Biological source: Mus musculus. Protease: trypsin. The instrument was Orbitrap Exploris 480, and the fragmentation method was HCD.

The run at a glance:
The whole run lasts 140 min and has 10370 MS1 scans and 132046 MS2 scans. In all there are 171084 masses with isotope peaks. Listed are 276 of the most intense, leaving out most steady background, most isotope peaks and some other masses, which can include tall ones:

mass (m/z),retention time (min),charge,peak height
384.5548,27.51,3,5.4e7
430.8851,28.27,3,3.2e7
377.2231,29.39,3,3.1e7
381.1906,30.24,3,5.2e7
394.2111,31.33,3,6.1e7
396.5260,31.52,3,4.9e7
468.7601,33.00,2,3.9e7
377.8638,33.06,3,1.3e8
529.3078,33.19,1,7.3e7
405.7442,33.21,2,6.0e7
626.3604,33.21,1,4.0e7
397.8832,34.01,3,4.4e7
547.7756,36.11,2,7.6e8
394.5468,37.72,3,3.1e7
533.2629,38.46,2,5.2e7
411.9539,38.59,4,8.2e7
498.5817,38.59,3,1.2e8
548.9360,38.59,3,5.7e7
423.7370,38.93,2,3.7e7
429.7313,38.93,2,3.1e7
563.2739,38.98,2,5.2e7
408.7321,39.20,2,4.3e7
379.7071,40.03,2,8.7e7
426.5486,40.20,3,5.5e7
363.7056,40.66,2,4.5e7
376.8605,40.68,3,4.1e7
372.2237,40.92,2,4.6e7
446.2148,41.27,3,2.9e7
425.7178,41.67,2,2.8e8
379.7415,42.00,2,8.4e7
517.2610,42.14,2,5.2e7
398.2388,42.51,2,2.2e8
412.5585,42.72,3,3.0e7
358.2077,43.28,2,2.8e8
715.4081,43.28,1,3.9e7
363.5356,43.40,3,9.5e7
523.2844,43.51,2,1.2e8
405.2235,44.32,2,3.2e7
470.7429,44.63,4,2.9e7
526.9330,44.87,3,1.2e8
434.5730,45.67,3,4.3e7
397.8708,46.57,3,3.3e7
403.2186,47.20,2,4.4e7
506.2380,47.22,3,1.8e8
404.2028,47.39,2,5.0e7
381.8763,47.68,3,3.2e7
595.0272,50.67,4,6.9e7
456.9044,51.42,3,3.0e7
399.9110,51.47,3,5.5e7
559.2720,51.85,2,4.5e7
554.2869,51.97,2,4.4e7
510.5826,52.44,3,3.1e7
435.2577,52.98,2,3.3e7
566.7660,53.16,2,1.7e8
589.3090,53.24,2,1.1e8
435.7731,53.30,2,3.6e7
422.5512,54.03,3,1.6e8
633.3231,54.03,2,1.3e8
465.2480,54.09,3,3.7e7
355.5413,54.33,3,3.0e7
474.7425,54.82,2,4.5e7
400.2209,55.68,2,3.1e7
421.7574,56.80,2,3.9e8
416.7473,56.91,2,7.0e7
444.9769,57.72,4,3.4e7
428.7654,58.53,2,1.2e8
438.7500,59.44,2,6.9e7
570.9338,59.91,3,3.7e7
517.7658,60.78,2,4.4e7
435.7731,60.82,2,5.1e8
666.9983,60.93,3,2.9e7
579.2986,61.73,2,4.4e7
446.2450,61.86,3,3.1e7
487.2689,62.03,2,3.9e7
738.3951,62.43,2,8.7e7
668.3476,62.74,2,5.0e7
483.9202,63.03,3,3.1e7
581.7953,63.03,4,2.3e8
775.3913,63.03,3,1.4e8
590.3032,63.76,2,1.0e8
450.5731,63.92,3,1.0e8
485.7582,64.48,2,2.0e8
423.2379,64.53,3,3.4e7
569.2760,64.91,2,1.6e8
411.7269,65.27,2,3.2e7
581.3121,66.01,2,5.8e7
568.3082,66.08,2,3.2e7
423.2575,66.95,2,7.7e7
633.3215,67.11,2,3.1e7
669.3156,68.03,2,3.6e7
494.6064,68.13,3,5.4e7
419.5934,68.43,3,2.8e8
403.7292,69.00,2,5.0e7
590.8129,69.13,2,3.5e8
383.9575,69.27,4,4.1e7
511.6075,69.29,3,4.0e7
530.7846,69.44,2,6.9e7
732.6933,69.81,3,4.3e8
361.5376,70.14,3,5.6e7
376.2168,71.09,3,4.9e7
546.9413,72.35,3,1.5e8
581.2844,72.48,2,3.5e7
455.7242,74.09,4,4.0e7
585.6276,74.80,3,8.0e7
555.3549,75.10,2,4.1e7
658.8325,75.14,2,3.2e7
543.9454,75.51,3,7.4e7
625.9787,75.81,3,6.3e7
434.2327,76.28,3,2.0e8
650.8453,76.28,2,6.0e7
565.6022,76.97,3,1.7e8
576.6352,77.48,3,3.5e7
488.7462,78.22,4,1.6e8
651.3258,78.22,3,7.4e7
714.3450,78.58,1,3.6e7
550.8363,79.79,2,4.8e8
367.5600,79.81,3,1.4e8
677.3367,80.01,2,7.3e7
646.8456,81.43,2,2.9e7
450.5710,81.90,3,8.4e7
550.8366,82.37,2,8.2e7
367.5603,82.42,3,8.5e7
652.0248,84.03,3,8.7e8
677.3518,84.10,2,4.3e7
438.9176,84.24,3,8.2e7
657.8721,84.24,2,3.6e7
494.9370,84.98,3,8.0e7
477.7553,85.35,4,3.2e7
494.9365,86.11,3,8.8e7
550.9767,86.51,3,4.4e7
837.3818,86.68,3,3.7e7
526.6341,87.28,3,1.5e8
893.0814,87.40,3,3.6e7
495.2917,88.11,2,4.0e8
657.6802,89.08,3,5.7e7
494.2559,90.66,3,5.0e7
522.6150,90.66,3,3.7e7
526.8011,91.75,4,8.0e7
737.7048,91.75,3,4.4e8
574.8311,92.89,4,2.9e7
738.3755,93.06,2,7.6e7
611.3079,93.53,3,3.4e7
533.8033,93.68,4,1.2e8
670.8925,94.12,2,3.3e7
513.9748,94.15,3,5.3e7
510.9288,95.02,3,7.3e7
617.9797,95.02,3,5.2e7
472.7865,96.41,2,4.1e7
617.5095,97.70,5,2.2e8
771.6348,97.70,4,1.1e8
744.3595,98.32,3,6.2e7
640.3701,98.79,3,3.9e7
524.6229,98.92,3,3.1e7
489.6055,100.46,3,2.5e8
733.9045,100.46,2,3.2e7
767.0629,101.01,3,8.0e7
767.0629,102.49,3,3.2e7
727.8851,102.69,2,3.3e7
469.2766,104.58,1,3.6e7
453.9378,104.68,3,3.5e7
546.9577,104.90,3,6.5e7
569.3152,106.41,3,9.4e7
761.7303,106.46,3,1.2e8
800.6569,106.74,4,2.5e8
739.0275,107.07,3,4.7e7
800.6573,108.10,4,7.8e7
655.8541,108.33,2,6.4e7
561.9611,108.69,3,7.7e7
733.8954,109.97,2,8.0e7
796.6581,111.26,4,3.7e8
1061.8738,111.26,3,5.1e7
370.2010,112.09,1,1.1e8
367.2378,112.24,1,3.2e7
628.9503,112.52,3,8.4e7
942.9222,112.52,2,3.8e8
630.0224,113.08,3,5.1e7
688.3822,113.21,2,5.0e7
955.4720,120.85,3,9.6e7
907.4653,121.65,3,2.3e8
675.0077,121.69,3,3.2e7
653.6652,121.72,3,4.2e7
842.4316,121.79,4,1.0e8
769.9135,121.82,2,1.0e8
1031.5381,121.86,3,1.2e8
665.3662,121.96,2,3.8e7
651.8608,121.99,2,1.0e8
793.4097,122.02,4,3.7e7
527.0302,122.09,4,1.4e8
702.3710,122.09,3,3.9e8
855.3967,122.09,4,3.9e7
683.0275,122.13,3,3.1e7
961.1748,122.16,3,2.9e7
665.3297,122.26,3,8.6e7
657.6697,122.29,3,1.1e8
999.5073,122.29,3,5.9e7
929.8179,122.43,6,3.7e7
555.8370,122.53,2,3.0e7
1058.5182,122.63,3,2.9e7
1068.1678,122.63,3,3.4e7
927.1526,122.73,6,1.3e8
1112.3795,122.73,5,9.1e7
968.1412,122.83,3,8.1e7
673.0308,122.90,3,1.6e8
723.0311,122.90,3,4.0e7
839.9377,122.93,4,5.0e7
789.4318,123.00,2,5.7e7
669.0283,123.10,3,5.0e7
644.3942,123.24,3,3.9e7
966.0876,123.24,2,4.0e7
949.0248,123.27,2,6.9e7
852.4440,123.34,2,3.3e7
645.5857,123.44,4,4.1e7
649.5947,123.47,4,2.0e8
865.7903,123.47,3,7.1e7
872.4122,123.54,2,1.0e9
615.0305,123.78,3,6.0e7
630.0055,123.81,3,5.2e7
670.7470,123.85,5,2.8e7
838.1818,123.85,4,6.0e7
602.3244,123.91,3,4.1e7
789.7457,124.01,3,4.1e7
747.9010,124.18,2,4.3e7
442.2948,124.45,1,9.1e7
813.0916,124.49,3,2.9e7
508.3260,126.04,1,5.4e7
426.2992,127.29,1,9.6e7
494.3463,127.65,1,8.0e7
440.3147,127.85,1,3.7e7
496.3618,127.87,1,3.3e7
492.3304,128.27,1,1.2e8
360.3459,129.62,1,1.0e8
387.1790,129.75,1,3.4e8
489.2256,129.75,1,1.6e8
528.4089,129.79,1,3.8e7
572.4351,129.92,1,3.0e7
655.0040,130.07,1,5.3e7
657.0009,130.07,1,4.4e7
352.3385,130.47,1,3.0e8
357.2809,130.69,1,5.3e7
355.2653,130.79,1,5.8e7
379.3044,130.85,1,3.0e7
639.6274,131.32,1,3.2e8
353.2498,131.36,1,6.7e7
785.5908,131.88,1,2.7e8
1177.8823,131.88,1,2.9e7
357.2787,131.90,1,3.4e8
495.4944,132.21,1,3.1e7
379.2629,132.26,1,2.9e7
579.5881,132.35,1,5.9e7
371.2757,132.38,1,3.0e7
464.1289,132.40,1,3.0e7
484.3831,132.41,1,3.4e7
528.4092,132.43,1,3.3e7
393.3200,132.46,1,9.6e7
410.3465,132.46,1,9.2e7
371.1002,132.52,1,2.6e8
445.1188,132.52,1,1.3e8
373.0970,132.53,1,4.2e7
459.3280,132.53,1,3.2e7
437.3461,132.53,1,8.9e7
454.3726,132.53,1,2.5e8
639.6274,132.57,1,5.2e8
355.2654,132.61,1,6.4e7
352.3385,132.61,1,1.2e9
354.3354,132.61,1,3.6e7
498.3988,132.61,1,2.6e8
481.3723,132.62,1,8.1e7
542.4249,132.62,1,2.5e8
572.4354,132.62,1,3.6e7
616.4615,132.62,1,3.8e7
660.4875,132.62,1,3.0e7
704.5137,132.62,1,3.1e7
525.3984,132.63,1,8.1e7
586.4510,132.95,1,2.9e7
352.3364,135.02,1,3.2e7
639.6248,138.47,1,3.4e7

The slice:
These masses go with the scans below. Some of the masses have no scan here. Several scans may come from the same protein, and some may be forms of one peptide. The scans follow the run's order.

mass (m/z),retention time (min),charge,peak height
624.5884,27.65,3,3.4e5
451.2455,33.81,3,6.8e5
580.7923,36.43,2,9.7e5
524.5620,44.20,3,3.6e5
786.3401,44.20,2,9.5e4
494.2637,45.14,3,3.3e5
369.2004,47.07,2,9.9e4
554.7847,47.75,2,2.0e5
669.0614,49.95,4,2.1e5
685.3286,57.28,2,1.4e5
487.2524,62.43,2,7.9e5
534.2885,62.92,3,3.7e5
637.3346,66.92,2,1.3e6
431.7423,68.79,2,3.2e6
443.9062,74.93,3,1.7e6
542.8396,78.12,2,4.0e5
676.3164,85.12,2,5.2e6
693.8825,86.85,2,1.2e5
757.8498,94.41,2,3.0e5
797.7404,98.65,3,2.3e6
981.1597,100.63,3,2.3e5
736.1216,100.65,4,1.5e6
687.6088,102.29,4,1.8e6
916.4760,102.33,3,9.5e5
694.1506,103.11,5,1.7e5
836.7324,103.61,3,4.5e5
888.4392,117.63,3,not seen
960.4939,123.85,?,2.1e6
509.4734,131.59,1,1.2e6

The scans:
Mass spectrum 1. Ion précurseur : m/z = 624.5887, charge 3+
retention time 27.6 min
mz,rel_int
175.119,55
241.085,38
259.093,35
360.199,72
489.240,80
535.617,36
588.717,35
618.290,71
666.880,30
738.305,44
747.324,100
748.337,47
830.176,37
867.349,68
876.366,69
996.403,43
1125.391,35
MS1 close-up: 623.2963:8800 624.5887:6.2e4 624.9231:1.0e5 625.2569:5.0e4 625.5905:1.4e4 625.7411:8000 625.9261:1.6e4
Peptide matches: {"IHDQDEEEEEEEGQR": "confident"}
Annotation: {"y1": 175.119, "int(EE)": 259.093, "y3": 360.199, "y4": 489.240, "y5": 618.290, "b6": 738.305, "y6": 747.324, "b7": 867.349, "y7": 876.366, "b8": 996.403}

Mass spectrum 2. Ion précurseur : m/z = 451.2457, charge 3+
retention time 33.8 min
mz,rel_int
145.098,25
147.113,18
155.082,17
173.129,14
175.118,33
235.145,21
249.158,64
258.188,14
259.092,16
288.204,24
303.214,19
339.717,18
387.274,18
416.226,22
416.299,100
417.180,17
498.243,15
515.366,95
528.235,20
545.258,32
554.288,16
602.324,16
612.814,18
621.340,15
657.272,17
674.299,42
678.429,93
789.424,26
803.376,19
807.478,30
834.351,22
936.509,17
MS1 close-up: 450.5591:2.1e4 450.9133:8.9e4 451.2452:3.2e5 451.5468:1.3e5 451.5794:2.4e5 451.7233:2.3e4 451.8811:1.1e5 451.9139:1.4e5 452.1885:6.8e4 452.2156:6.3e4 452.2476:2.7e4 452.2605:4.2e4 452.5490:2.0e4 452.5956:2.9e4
Peptide matches: {"KASEEEYVIRK": "confident"}
Annotation: {"y1": 147.113, "y4^2": 258.188, "int(EE)": 259.092, "y2": 303.214, "y5^2": 339.717, "y3": 416.299, "y4": 515.366, "b5-17": 528.235, "b5": 545.258, "b6-17": 657.272, "b6": 674.299, "y5": 678.429, "y6": 807.478, "y7": 936.509}

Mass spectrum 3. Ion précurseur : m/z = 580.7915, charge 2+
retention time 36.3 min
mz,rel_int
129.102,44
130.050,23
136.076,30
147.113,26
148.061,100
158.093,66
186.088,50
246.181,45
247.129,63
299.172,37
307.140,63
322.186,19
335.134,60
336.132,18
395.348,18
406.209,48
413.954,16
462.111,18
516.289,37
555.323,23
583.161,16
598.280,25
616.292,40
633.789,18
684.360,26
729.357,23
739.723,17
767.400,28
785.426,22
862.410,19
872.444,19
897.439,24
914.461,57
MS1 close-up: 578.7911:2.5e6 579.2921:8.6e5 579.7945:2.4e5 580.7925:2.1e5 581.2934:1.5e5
Peptide matches: {"NALKQETEVE": "confident"}
Annotation: {"y1-18": 130.050, "y1": 148.061, "a2": 158.093, "b2": 186.088, "y2": 247.129, "b3": 299.172, "b5": 555.323, "b6": 684.360, "b7-18": 767.400, "b7": 785.426, "y7": 862.410, "b8-17": 897.439, "b8": 914.461}

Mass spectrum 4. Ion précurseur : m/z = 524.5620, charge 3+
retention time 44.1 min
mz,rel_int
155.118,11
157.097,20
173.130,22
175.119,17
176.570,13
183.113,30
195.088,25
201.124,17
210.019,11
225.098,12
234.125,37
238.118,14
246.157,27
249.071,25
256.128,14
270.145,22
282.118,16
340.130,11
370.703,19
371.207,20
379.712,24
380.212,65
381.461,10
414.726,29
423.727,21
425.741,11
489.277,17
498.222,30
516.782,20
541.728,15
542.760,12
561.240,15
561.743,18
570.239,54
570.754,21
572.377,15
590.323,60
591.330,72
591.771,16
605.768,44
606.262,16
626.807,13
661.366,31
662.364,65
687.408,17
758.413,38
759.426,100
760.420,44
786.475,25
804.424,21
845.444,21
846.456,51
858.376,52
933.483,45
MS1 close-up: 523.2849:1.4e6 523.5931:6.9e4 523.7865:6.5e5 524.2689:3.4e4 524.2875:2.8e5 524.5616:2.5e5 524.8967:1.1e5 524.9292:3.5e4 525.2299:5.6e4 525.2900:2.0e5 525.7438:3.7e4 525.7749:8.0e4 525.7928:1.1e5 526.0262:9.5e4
Peptide matches: {"HGSYENAVHSGALDD": "confident"}
Annotation: {"b2": 195.088, "y2": 249.071, "b3": 282.118, "b9^2": 498.222, "b10^2": 541.728, "b11-18^2": 561.240, "b11-17^2": 561.743, "b11^2": 570.239, "b12^2": 605.768, "b8": 858.376}
Apparently also in the isolation window: LSSPATLNSR/2 at m/z 523.29, with y1 175.119, b2 201.124, y4 489.277, y5 590.323, y6 661.366, y7 758.413, y8 845.444

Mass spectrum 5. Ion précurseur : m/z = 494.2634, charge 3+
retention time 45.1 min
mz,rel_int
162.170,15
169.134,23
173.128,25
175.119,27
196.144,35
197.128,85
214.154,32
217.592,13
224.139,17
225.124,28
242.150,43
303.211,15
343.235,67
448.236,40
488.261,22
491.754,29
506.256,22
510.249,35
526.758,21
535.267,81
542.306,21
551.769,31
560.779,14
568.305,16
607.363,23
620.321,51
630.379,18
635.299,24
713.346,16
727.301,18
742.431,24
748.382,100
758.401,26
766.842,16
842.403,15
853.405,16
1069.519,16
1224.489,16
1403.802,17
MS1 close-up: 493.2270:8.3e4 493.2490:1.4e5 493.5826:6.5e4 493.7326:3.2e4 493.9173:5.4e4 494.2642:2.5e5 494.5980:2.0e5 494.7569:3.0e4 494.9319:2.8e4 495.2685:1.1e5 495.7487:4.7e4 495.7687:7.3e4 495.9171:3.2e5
Peptide matches: {"QLGISSHENATPVK": "probable"}
Annotation: {"int(PV-28)": 169.134, "int(PV)": 197.128, "a2": 214.154, "b2-18": 224.139, "b2-17": 225.124, "b2": 242.150, "y3": 343.235, "y8^2": 448.236, "p-18^3": 488.261, "y9^2": 491.754, "b10-18^2": 510.249, "y10-17^2": 526.758, "y10^2": 535.267, "b11-18^2": 560.779, "b6-18": 568.305, "y12^2": 620.321, "y7": 758.401, "y10": 1069.519}

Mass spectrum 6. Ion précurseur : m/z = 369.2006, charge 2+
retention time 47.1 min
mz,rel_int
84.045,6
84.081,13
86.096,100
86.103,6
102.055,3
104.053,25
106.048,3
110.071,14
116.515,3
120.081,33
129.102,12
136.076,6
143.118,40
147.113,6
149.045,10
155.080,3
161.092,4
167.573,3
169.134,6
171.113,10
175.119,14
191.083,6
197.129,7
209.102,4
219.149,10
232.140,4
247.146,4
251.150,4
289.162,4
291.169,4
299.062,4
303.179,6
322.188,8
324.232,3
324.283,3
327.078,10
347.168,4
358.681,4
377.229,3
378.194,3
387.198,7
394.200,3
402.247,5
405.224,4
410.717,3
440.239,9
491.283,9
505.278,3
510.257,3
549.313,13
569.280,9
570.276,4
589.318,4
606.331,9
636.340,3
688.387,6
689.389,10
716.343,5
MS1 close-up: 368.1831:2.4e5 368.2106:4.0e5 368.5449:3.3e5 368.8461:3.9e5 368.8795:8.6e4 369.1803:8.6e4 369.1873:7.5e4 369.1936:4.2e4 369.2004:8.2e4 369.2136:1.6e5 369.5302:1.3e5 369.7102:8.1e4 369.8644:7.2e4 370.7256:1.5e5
Peptide matches: {"TSFLGGR": "confident"}
Annotation: {"imm. L/I": 86.096, "imm. F": 120.081, "a2": 161.092, "y1": 175.119, "y2": 232.140, "y3": 289.162, "y4": 402.247, "y5": 549.313, "y6": 636.340}

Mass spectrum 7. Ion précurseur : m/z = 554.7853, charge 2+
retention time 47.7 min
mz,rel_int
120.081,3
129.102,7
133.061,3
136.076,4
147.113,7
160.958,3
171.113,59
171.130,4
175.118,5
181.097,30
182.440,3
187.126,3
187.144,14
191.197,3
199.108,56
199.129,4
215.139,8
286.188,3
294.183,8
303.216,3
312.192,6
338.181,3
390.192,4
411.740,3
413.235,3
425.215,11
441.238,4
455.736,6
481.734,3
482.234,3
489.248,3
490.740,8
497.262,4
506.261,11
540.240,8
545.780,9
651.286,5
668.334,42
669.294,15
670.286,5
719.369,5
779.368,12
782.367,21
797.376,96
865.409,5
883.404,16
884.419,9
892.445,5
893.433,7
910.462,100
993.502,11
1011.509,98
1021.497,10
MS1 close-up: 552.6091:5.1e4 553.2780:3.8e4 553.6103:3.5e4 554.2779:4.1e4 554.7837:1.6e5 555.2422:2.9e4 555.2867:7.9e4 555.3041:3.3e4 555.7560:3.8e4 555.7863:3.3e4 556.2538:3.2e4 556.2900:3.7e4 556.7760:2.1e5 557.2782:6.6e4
Peptide matches: {"PTIEDSYRK": "confident"}
Annotation: {"y1-18": 129.102, "imm. Y": 136.076, "y1": 147.113, "a2": 171.113, "b2-18": 181.097, "int(TI-28)": 187.144, "b2": 199.108, "int(TI)": 215.139, "y2-17": 286.188, "b3-18": 294.183, "y2": 303.216, "b3": 312.192, "y6-18^2": 390.192, "b4": 441.238, "y7^2": 455.736, "b8^2": 481.734, "b8^2+i": 482.234, "y8-18^2": 497.262, "y8^2": 506.261, "p-18^2": 545.780, "y5": 668.334, "y6-18": 779.368, "y6": 797.376, "y7-18": 892.445, "y7-17": 893.433, "y7": 910.462, "y8-18": 993.502, "y8": 1011.509}

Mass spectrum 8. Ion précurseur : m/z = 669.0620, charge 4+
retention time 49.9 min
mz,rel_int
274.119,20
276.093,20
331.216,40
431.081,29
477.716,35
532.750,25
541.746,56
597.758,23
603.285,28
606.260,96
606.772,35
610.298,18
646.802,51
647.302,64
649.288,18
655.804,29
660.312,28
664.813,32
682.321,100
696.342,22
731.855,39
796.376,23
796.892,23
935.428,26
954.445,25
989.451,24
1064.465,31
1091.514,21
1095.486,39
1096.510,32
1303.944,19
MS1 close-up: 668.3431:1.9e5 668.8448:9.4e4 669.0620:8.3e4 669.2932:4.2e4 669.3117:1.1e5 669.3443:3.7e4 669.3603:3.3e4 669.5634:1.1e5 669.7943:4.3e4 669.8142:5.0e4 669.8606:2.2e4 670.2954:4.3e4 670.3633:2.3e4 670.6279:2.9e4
Peptide matches: {"TSVRDHEEQEVASGGPADQFSDRR": "probable"}
Annotation: {"y2": 331.216, "b8^2": 477.716, "b9-18^2": 532.750, "b9^2": 541.746, "b10-17^2": 597.758, "y11^2": 603.285, "b10^2": 606.260, "y12^2": 646.802, "y12^2+i": 647.302, "b11^2": 655.804, "p-17^4": 664.813, "y13^2": 682.321, "b6": 696.342, "y14^2": 731.855, "y15^2": 796.376, "y18^2": 989.451, "b9-18": 1064.465, "y9": 1091.514}

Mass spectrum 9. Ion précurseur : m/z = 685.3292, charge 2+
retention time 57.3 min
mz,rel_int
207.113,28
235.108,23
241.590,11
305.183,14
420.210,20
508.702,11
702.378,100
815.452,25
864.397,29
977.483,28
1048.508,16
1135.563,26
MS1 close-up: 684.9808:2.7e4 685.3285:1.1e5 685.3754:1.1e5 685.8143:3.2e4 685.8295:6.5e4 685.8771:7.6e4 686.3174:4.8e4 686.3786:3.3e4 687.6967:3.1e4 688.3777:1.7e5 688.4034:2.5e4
Peptide matches: {"YASALEDTVDTGK": "confident"}
Annotation: {"a2": 207.113, "b2": 235.108, "y3": 305.183, "y4": 420.210, "y8": 864.397, "y9": 977.483}

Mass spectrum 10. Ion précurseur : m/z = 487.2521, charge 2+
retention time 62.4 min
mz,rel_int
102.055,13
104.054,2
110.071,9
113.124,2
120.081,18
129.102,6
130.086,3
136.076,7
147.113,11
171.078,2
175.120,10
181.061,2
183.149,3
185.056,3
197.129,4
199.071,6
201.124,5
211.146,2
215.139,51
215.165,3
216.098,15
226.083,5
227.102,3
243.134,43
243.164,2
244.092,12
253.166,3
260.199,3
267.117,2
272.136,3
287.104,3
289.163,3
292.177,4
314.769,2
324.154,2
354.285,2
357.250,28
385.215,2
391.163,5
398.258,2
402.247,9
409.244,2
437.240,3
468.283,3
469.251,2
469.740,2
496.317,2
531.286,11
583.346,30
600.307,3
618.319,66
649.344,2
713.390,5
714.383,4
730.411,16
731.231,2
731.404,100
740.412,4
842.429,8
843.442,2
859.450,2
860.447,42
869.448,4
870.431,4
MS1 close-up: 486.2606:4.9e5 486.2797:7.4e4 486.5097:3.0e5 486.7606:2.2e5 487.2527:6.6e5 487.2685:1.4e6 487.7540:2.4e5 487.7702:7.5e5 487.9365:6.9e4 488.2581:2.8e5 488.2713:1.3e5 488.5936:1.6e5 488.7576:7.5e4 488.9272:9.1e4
Peptide matches: {"NEFPEPIK": "confident"}
Annotation: {"imm. E": 102.055, "imm. F": 120.081, "y1-18": 129.102, "y1-17": 130.086, "y1": 147.113, "a2": 216.098, "b2-18": 226.083, "b2": 244.092, "y2": 260.199, "y5^2": 292.177, "int(PEP)": 324.154, "y3": 357.250, "b3": 391.163, "int(PEPI)": 437.240, "y4-18": 468.283, "y5": 583.346, "y6-17": 713.390, "y6": 730.411, "y7-17": 842.429, "y7": 859.450}

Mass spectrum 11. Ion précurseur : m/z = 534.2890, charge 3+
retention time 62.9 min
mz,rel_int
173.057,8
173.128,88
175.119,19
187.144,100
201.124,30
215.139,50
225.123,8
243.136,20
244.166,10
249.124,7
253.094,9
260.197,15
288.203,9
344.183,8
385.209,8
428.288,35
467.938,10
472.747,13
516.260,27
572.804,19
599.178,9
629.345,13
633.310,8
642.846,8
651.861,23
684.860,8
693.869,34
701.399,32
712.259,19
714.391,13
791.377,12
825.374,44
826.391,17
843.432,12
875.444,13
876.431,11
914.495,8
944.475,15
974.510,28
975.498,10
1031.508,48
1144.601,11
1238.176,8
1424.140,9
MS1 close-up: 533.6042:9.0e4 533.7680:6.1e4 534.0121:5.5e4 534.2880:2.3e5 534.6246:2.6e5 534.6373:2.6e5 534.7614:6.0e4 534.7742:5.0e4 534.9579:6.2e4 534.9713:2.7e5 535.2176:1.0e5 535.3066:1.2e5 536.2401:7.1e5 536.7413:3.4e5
Peptide matches: {"TLELISTEGERQPK": "confident"}
Annotation: {"int(IS-28)": 173.128, "a2": 187.144, "int(IS)": 201.124, "b2": 215.139, "int(LE-18)": 225.123, "int(LE)": 243.136, "y2": 244.166, "b3": 344.183, "y8^2": 472.747, "y9^2": 516.260, "y10^2": 572.804, "y11^2": 629.345, "y12-18^2": 684.860, "y12^2": 693.869, "y6": 714.391, "y7": 843.432, "y9": 1031.508, "y10": 1144.601}

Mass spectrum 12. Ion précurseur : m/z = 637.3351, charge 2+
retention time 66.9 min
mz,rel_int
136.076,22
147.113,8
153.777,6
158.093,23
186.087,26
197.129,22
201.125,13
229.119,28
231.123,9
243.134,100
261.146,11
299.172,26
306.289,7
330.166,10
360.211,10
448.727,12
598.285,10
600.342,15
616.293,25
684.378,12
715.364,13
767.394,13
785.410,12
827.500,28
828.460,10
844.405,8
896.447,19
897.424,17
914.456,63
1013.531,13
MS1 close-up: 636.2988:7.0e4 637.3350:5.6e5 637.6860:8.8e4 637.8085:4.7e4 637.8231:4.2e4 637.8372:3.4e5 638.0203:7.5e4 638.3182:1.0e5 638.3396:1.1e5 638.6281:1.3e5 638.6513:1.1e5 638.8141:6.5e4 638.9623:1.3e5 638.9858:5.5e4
Against scan 3, this peptide measures about 113.09 Da heavier. The peaks in common include that scan's b2, b3, b7 and b8. Moved by the same mass: that scan's y1 to 261.146 (y2 here), y2 to 360.211 (y3 here).
Peptide matches: {"NALKQETEVEL": "confident"}
Annotation: {"a2": 158.093, "b2": 186.087, "int(EV-28)": 201.125, "int(EV)": 229.119, "y2-18": 243.134, "y2": 261.146, "b3": 299.172, "int(TEV)": 330.166, "y3": 360.211, "b8-18^2": 448.727, "b6": 684.378, "b7-18": 767.394, "b7": 785.410, "b8-18": 896.447, "b8-17": 897.424, "b8": 914.456, "b9": 1013.531}

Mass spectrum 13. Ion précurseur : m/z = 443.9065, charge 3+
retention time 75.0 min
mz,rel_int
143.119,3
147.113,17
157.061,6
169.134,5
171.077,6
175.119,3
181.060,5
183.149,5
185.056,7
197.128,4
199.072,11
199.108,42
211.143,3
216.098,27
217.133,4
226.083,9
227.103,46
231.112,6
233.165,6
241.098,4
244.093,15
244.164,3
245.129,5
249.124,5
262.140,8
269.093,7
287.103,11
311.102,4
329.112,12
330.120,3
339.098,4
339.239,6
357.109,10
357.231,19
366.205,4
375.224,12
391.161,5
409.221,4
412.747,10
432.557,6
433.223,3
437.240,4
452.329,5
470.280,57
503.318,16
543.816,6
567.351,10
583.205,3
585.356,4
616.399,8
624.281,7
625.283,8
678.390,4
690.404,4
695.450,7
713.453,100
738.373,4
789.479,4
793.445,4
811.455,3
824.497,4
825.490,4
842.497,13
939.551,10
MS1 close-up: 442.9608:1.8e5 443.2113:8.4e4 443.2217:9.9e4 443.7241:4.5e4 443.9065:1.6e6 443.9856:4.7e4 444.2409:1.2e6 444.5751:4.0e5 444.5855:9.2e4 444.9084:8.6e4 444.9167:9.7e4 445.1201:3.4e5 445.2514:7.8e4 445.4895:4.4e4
Compared with scan 10, the neutral mass is about 356.21 Da heavier. Recurring here: that scan's b2, b3 and y1. Moved by the same mass, divided by the ion's charge: that scan's y2 to 616.399 (y5 here), y3 to 713.453 (y6 here), y5 to 939.551 (y8 here), y5^2 to 470.280 (y8^2 here).
Peptide matches: {"NEFPEPIKLDK": "confident"}
Annotation: {"y1": 147.113, "int(PI-28)": 183.149, "int(PE-28)": 199.108, "int(PI)": 211.143, "a2": 216.098, "int(FP-28)": 217.133, "b2-18": 226.083, "int(PE)": 227.103, "b2": 244.093, "int(FP)": 245.129, "y2": 262.140, "int(PIK)": 339.239, "y6^2": 357.231, "y3": 375.224, "b3": 391.161, "y7-18^2": 412.747, "int(PEPI)": 437.240, "y8^2": 470.280, "y4": 503.318, "y9^2": 543.816, "int(PIKLD)": 567.351, "y5": 616.399, "y6-18": 695.450, "y6": 713.453, "y7": 842.497, "y8": 939.551}

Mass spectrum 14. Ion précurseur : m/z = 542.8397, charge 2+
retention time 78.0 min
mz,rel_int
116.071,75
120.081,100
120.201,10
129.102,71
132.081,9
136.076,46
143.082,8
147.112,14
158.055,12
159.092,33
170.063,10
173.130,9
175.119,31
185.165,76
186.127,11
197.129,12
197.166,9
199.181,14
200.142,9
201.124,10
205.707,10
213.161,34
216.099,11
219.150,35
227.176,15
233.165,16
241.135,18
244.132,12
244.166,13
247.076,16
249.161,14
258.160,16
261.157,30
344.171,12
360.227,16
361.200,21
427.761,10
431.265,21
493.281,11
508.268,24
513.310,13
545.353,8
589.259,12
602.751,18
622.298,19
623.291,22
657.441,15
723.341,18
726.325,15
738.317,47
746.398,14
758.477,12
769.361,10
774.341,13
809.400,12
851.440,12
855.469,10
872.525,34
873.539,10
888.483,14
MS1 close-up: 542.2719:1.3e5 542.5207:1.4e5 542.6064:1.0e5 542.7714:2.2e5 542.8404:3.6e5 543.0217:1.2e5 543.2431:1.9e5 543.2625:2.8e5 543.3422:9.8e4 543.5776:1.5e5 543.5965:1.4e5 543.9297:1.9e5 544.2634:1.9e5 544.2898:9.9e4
Peptide matches: {"VLNTLLAVNK": "confident"}
Annotation: {"y1-18": 129.102, "y1": 147.112, "a2": 185.165, "b2": 213.161, "y2-17": 244.132, "y2": 261.157, "y3": 360.227, "y8-18^2": 427.761, "y4": 431.265, "y6": 657.441, "y7": 758.477, "y8": 872.525}

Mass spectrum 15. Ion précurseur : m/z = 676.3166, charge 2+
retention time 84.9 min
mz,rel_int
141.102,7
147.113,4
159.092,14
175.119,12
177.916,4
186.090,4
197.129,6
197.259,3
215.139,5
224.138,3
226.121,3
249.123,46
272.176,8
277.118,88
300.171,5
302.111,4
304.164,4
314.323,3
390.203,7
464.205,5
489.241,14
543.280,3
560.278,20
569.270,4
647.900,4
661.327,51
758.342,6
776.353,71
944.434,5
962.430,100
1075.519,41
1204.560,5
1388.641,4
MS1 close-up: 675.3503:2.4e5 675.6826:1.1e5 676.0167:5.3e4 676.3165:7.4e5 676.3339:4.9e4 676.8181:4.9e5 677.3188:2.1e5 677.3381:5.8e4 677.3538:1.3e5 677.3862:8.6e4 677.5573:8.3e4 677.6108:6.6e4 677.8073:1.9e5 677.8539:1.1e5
Peptide matches: {"FEIWDTAGQER": "confident"}
Annotation: {"imm. W": 159.092, "y1": 175.119, "a2": 249.123, "int(IW-28)": 272.176, "b2": 277.118, "int(IW)": 300.171, "int(WD)": 302.111, "y2": 304.164, "b3": 390.203, "y4": 489.241, "y5": 560.278, "y6": 661.327, "y7-18": 758.342, "y7": 776.353, "y8": 962.430, "y9": 1075.519, "y10": 1204.560}

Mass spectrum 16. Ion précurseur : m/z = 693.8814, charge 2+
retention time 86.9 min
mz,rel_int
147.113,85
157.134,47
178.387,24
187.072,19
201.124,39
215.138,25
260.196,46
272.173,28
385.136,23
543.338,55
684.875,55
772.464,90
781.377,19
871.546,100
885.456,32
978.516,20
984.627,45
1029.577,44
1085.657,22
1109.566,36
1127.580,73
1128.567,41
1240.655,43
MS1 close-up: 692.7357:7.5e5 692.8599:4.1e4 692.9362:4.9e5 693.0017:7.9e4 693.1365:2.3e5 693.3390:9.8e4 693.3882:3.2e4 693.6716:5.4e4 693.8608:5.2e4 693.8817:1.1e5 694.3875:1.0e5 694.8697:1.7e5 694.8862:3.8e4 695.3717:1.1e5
Peptide matches: {"EGDTLVNRIELK": "confident"}
Annotation: {"y1": 147.113, "b2": 187.072, "int(TL)": 215.138, "y2": 260.196, "b4-18": 385.136, "y9^2": 543.338, "p-18^2": 684.875, "y6": 772.464, "y7": 871.546, "b8": 885.456, "y8": 984.627, "y9": 1085.657, "b10-18": 1109.566, "b10": 1127.580, "b11": 1240.655}

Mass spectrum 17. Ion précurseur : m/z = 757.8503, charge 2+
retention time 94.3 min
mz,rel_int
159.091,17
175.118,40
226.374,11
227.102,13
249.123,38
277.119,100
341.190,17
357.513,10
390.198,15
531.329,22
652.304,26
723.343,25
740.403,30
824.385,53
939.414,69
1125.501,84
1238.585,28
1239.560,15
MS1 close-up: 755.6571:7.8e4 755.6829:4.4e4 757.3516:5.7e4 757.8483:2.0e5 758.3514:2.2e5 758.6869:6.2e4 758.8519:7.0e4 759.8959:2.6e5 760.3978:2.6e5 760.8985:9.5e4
Against scan 15, this peptide measures about 163.07 Da heavier. The peaks in common include that scan's b2 and b3. Moved by the same mass: scan 15's y4 to 652.304 (y5 here), y5 to 723.343 (y6 here), y6 to 824.385 (y7 here), y7 to 939.414 (y8 here), y8 to 1125.501 (y9 here).
Peptide matches: {"FEIWDTAGQERY": "confident"}
Annotation: {"imm. W": 159.091, "a2": 249.123, "b2": 277.119, "b3": 390.198, "y5": 652.304, "y6": 723.343, "y7": 824.385, "y8": 939.414, "y9": 1125.501, "y10": 1238.585}

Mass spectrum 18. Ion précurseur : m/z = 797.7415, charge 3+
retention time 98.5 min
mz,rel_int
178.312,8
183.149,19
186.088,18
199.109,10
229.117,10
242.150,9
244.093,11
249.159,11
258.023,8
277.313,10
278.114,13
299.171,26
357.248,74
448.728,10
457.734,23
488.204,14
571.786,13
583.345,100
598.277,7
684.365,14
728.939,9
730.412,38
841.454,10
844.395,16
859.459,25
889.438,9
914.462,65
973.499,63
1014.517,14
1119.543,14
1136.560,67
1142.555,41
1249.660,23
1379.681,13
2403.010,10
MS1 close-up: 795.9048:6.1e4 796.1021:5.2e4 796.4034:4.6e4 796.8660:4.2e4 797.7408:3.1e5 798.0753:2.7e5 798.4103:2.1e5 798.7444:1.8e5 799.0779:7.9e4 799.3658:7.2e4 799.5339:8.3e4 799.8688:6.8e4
Against scan 12, this peptide measures about 1117.55 Da heavier. Recurring here: scan 12's b2, b3, b6 and b8.
Peptide matches: {"NALKQETEVELYNEFPEPIK": "confident"}
Annotation: {"b2": 186.088, "int(EV)": 229.117, "int(NE)": 244.093, "int(YN)": 278.114, "b3": 299.171, "y3": 357.248, "b8-18^2": 448.728, "b8^2": 457.734, "b10^2": 571.786, "y5": 583.345, "b6": 684.365, "y6": 730.412, "y7-18": 841.454, "y7": 859.459, "b8": 914.462, "y8": 973.499, "y9-17": 1119.543, "y9": 1136.560, "b10": 1142.555, "y10": 1249.660}

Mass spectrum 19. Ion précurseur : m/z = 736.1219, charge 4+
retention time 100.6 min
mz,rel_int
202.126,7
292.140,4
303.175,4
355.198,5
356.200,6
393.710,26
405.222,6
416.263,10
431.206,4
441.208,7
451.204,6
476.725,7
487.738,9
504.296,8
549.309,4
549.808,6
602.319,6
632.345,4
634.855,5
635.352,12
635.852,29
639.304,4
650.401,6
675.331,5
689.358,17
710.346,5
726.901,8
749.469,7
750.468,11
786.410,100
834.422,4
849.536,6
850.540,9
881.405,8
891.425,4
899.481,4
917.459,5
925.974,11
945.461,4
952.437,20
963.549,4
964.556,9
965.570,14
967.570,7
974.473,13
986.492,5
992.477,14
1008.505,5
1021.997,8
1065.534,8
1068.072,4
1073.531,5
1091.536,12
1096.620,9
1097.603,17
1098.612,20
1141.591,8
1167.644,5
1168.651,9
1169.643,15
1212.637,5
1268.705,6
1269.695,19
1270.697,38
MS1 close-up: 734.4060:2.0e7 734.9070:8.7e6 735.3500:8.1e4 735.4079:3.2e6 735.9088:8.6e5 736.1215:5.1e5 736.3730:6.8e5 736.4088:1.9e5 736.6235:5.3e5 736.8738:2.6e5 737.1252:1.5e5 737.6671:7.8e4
Peptide matches: {"GPHLVQSDGTVPFWAHAGNAIPSADQIR": "confident"}
Annotation: {"b3": 292.140, "int(GTVP)": 355.198, "y7^2": 393.710, "b4": 405.222, "y3": 416.263, "int(PFW)": 431.206, "b10-18^2": 487.738, "b5": 504.296, "y5": 602.319, "b6": 632.345, "int(PFWAH)": 639.304, "y6": 689.358, "int(PFWAHA)": 710.346, "y7": 786.410, "b8": 834.422, "b9": 891.425, "y8": 899.481, "y17-17^2": 917.459, "y17^2": 925.974, "b10-18": 974.473, "b19^2": 986.492, "b10": 992.477, "b20^2": 1021.997, "b11-18": 1073.531, "b11": 1091.536, "y11": 1141.591, "y12": 1212.637}

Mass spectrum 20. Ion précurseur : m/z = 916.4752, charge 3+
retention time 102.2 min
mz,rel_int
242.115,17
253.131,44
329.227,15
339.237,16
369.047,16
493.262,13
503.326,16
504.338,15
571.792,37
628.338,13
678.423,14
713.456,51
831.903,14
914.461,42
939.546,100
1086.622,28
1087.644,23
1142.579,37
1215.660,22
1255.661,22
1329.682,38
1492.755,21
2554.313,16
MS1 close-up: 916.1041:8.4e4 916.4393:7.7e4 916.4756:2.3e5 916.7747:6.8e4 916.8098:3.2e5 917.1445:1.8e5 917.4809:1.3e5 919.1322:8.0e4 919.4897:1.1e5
Against scan 18, the neutral mass is about 356.20 Da heavier. The peaks in common include scan 18's b8, b10 and b10^2. Moved by the same mass: scan 18's y3 to 713.456 (y6 here), y5 to 939.546 (y8 here), y6 to 1086.622 (y9 here), y7 to 1215.660 (y10 here), y8 to 1329.682 (y11 here).
Peptide matches: {"NALKQETEVELYNEFPEPIKLDK": "probable"}
Annotation: {"int(PIK)": 339.237, "y4": 503.326, "b10^2": 571.792, "b11^2": 628.338, "int(PEPIKL)": 678.423, "y6": 713.456, "b8": 914.461, "y8": 939.546, "y9": 1086.622, "b10": 1142.579, "y10": 1215.660, "b11": 1255.661, "y11": 1329.682, "y12": 1492.755}

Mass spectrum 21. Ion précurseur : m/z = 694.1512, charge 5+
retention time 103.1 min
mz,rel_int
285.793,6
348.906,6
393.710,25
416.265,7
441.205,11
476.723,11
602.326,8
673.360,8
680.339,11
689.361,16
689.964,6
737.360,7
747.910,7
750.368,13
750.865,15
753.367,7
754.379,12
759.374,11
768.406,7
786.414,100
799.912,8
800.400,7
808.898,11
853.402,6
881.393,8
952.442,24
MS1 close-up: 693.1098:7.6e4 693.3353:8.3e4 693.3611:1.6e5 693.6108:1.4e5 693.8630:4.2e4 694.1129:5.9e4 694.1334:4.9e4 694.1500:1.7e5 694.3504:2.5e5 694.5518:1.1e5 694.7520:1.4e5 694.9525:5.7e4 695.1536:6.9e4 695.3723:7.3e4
Compared with scan 19, the neutral mass is about 525.26 Da heavier. Shared peaks include scan 19's y3, y5, y6, y7 and y7^2.
Peptide matches: {"YSFKGPHLVQSDGTVPFWAHAGNAIPSADQIR": "possible"}
Annotation: {"y7^2": 393.710, "y3": 416.265, "y5": 602.326, "b6": 680.339, "y6": 689.361, "b14-18^2": 750.368, "b14-17^2": 750.865, "b14^2": 759.374, "y7-18": 768.406, "y7": 786.414, "b15-18^2": 799.912, "b15-17^2": 800.400}

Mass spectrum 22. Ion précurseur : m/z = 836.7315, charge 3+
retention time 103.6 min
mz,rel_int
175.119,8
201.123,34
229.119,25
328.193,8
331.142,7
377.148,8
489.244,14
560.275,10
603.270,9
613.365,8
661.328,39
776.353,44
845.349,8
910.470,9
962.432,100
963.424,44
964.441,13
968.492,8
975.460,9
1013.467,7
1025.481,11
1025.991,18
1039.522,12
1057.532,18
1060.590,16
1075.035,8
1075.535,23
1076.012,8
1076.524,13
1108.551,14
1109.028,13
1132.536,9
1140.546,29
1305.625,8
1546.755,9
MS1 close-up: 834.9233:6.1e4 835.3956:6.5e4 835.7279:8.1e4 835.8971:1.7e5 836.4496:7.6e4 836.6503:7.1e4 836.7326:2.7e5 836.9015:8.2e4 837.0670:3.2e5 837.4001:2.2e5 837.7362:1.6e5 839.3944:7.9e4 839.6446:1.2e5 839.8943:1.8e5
Peptide matches: {"EVMVDDRLVTM[Oxidation]QIWDTAGQER": "confident"}
Annotation: {"y1": 175.119, "a2": 201.123, "b2": 229.119, "int(TM[Oxidation]Q)": 377.148, "y4": 489.244, "y5": 560.275, "y6": 661.328, "y7": 776.353, "y15^2": 910.470, "y8": 962.432, "y17^2": 1025.481, "y17^2+i": 1025.991, "b9-18": 1039.522, "b9": 1057.532, "y18^2": 1075.035, "y9": 1075.535, "y19-64^2": 1108.551, "y19^2": 1140.546, "b11": 1305.625, "b13": 1546.755}

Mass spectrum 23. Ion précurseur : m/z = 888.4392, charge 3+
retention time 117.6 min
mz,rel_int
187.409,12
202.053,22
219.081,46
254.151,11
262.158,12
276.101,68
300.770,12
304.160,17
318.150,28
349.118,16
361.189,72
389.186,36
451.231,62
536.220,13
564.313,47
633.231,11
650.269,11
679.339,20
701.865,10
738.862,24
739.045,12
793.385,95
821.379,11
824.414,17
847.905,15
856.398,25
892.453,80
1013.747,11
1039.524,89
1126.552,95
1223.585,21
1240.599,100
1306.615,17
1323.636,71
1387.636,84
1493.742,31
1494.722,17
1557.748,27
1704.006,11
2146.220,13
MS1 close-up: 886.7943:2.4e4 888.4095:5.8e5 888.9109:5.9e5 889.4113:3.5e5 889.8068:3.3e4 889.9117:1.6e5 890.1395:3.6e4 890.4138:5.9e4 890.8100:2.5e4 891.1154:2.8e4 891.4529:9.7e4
Peptide matches: no peptide assigned

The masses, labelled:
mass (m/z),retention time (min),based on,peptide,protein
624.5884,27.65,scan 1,IHDQDEEEEEEEGQR,Nsfl1c
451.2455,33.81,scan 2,KASEEEYVIRK,Arhgef6
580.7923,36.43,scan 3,NALKQETEVE,Rab7a
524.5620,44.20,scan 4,HGSYENAVHSGALDD,Tcp1
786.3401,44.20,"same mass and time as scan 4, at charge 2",HGSYENAVHSGALDD,Tcp1
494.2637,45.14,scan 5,QLGISSHENATPVK,Wdfy3
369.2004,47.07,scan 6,TSFLGGR,Abhd15
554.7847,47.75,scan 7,PTIEDSYRK,Rap1b (or a close relative)
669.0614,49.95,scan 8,TSVRDHEEQEVASGGPADQFSDRR,Abhd15
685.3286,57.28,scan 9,YASALEDTVDTGK,Abhd15
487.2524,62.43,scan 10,NEFPEPIK,Rab7a
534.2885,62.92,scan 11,TLELISTEGERQPK,Nup214
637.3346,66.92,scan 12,NALKQETEVEL,Rab7a
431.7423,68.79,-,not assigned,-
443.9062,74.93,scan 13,NEFPEPIKLDK,Rab7a
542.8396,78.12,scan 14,VLNTLLAVNK,Arhgef6
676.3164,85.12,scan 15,FEIWDTAGQER,Rab5c (or a close relative)
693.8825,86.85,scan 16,EGDTLVNRIELK,GFP
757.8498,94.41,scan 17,FEIWDTAGQERY,Rab5c (or a close relative)
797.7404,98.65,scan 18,NALKQETEVELYNEFPEPIK,Rab7a
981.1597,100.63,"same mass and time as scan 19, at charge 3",GPHLVQSDGTVPFWAHAGNAIPSADQIR,Lman1
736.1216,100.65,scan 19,GPHLVQSDGTVPFWAHAGNAIPSADQIR,Lman1
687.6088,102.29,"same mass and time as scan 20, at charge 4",NALKQETEVELYNEFPEPIKLDK,Rab7a
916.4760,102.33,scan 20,NALKQETEVELYNEFPEPIKLDK,Rab7a
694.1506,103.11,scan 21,YSFKGPHLVQSDGTVPFWAHAGNAIPSADQIR (uncertain),"Lman1, if the peptide is right"
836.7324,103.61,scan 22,EVMVDDRLVTM[Oxidation]QIWDTAGQER,Rab7a
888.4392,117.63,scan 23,not assigned,-
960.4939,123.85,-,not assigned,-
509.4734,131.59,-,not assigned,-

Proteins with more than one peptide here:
- Scans 2 and 14: 2 peptides of Rho guanine nucleotide exchange factor 6 (Arhgef6, Q8K4I3). These scans cover residues 99-108 and 637-647 of its 771 residues.
- Scans 3, 10, 12, 13, 18, 20 and 22: 7 peptides of Ras-related protein Rab-7a (Rab7a, P51150). These scans cover residues 49-69 and 172-194 of its 207 residues.
- Scans 6, 8 and 9: 3 peptides of Protein ABHD15 (Abhd15, Q5F2F2). These scans cover residues 31-54, 286-298 and 424-430 of its 459 residues.
- Scans 15 and 17: 2 peptides of Ras-related protein Rab-5C (Rab5c, P35278). These scans cover residues 72-83 of its 216 residues. Each could also come from a close relative.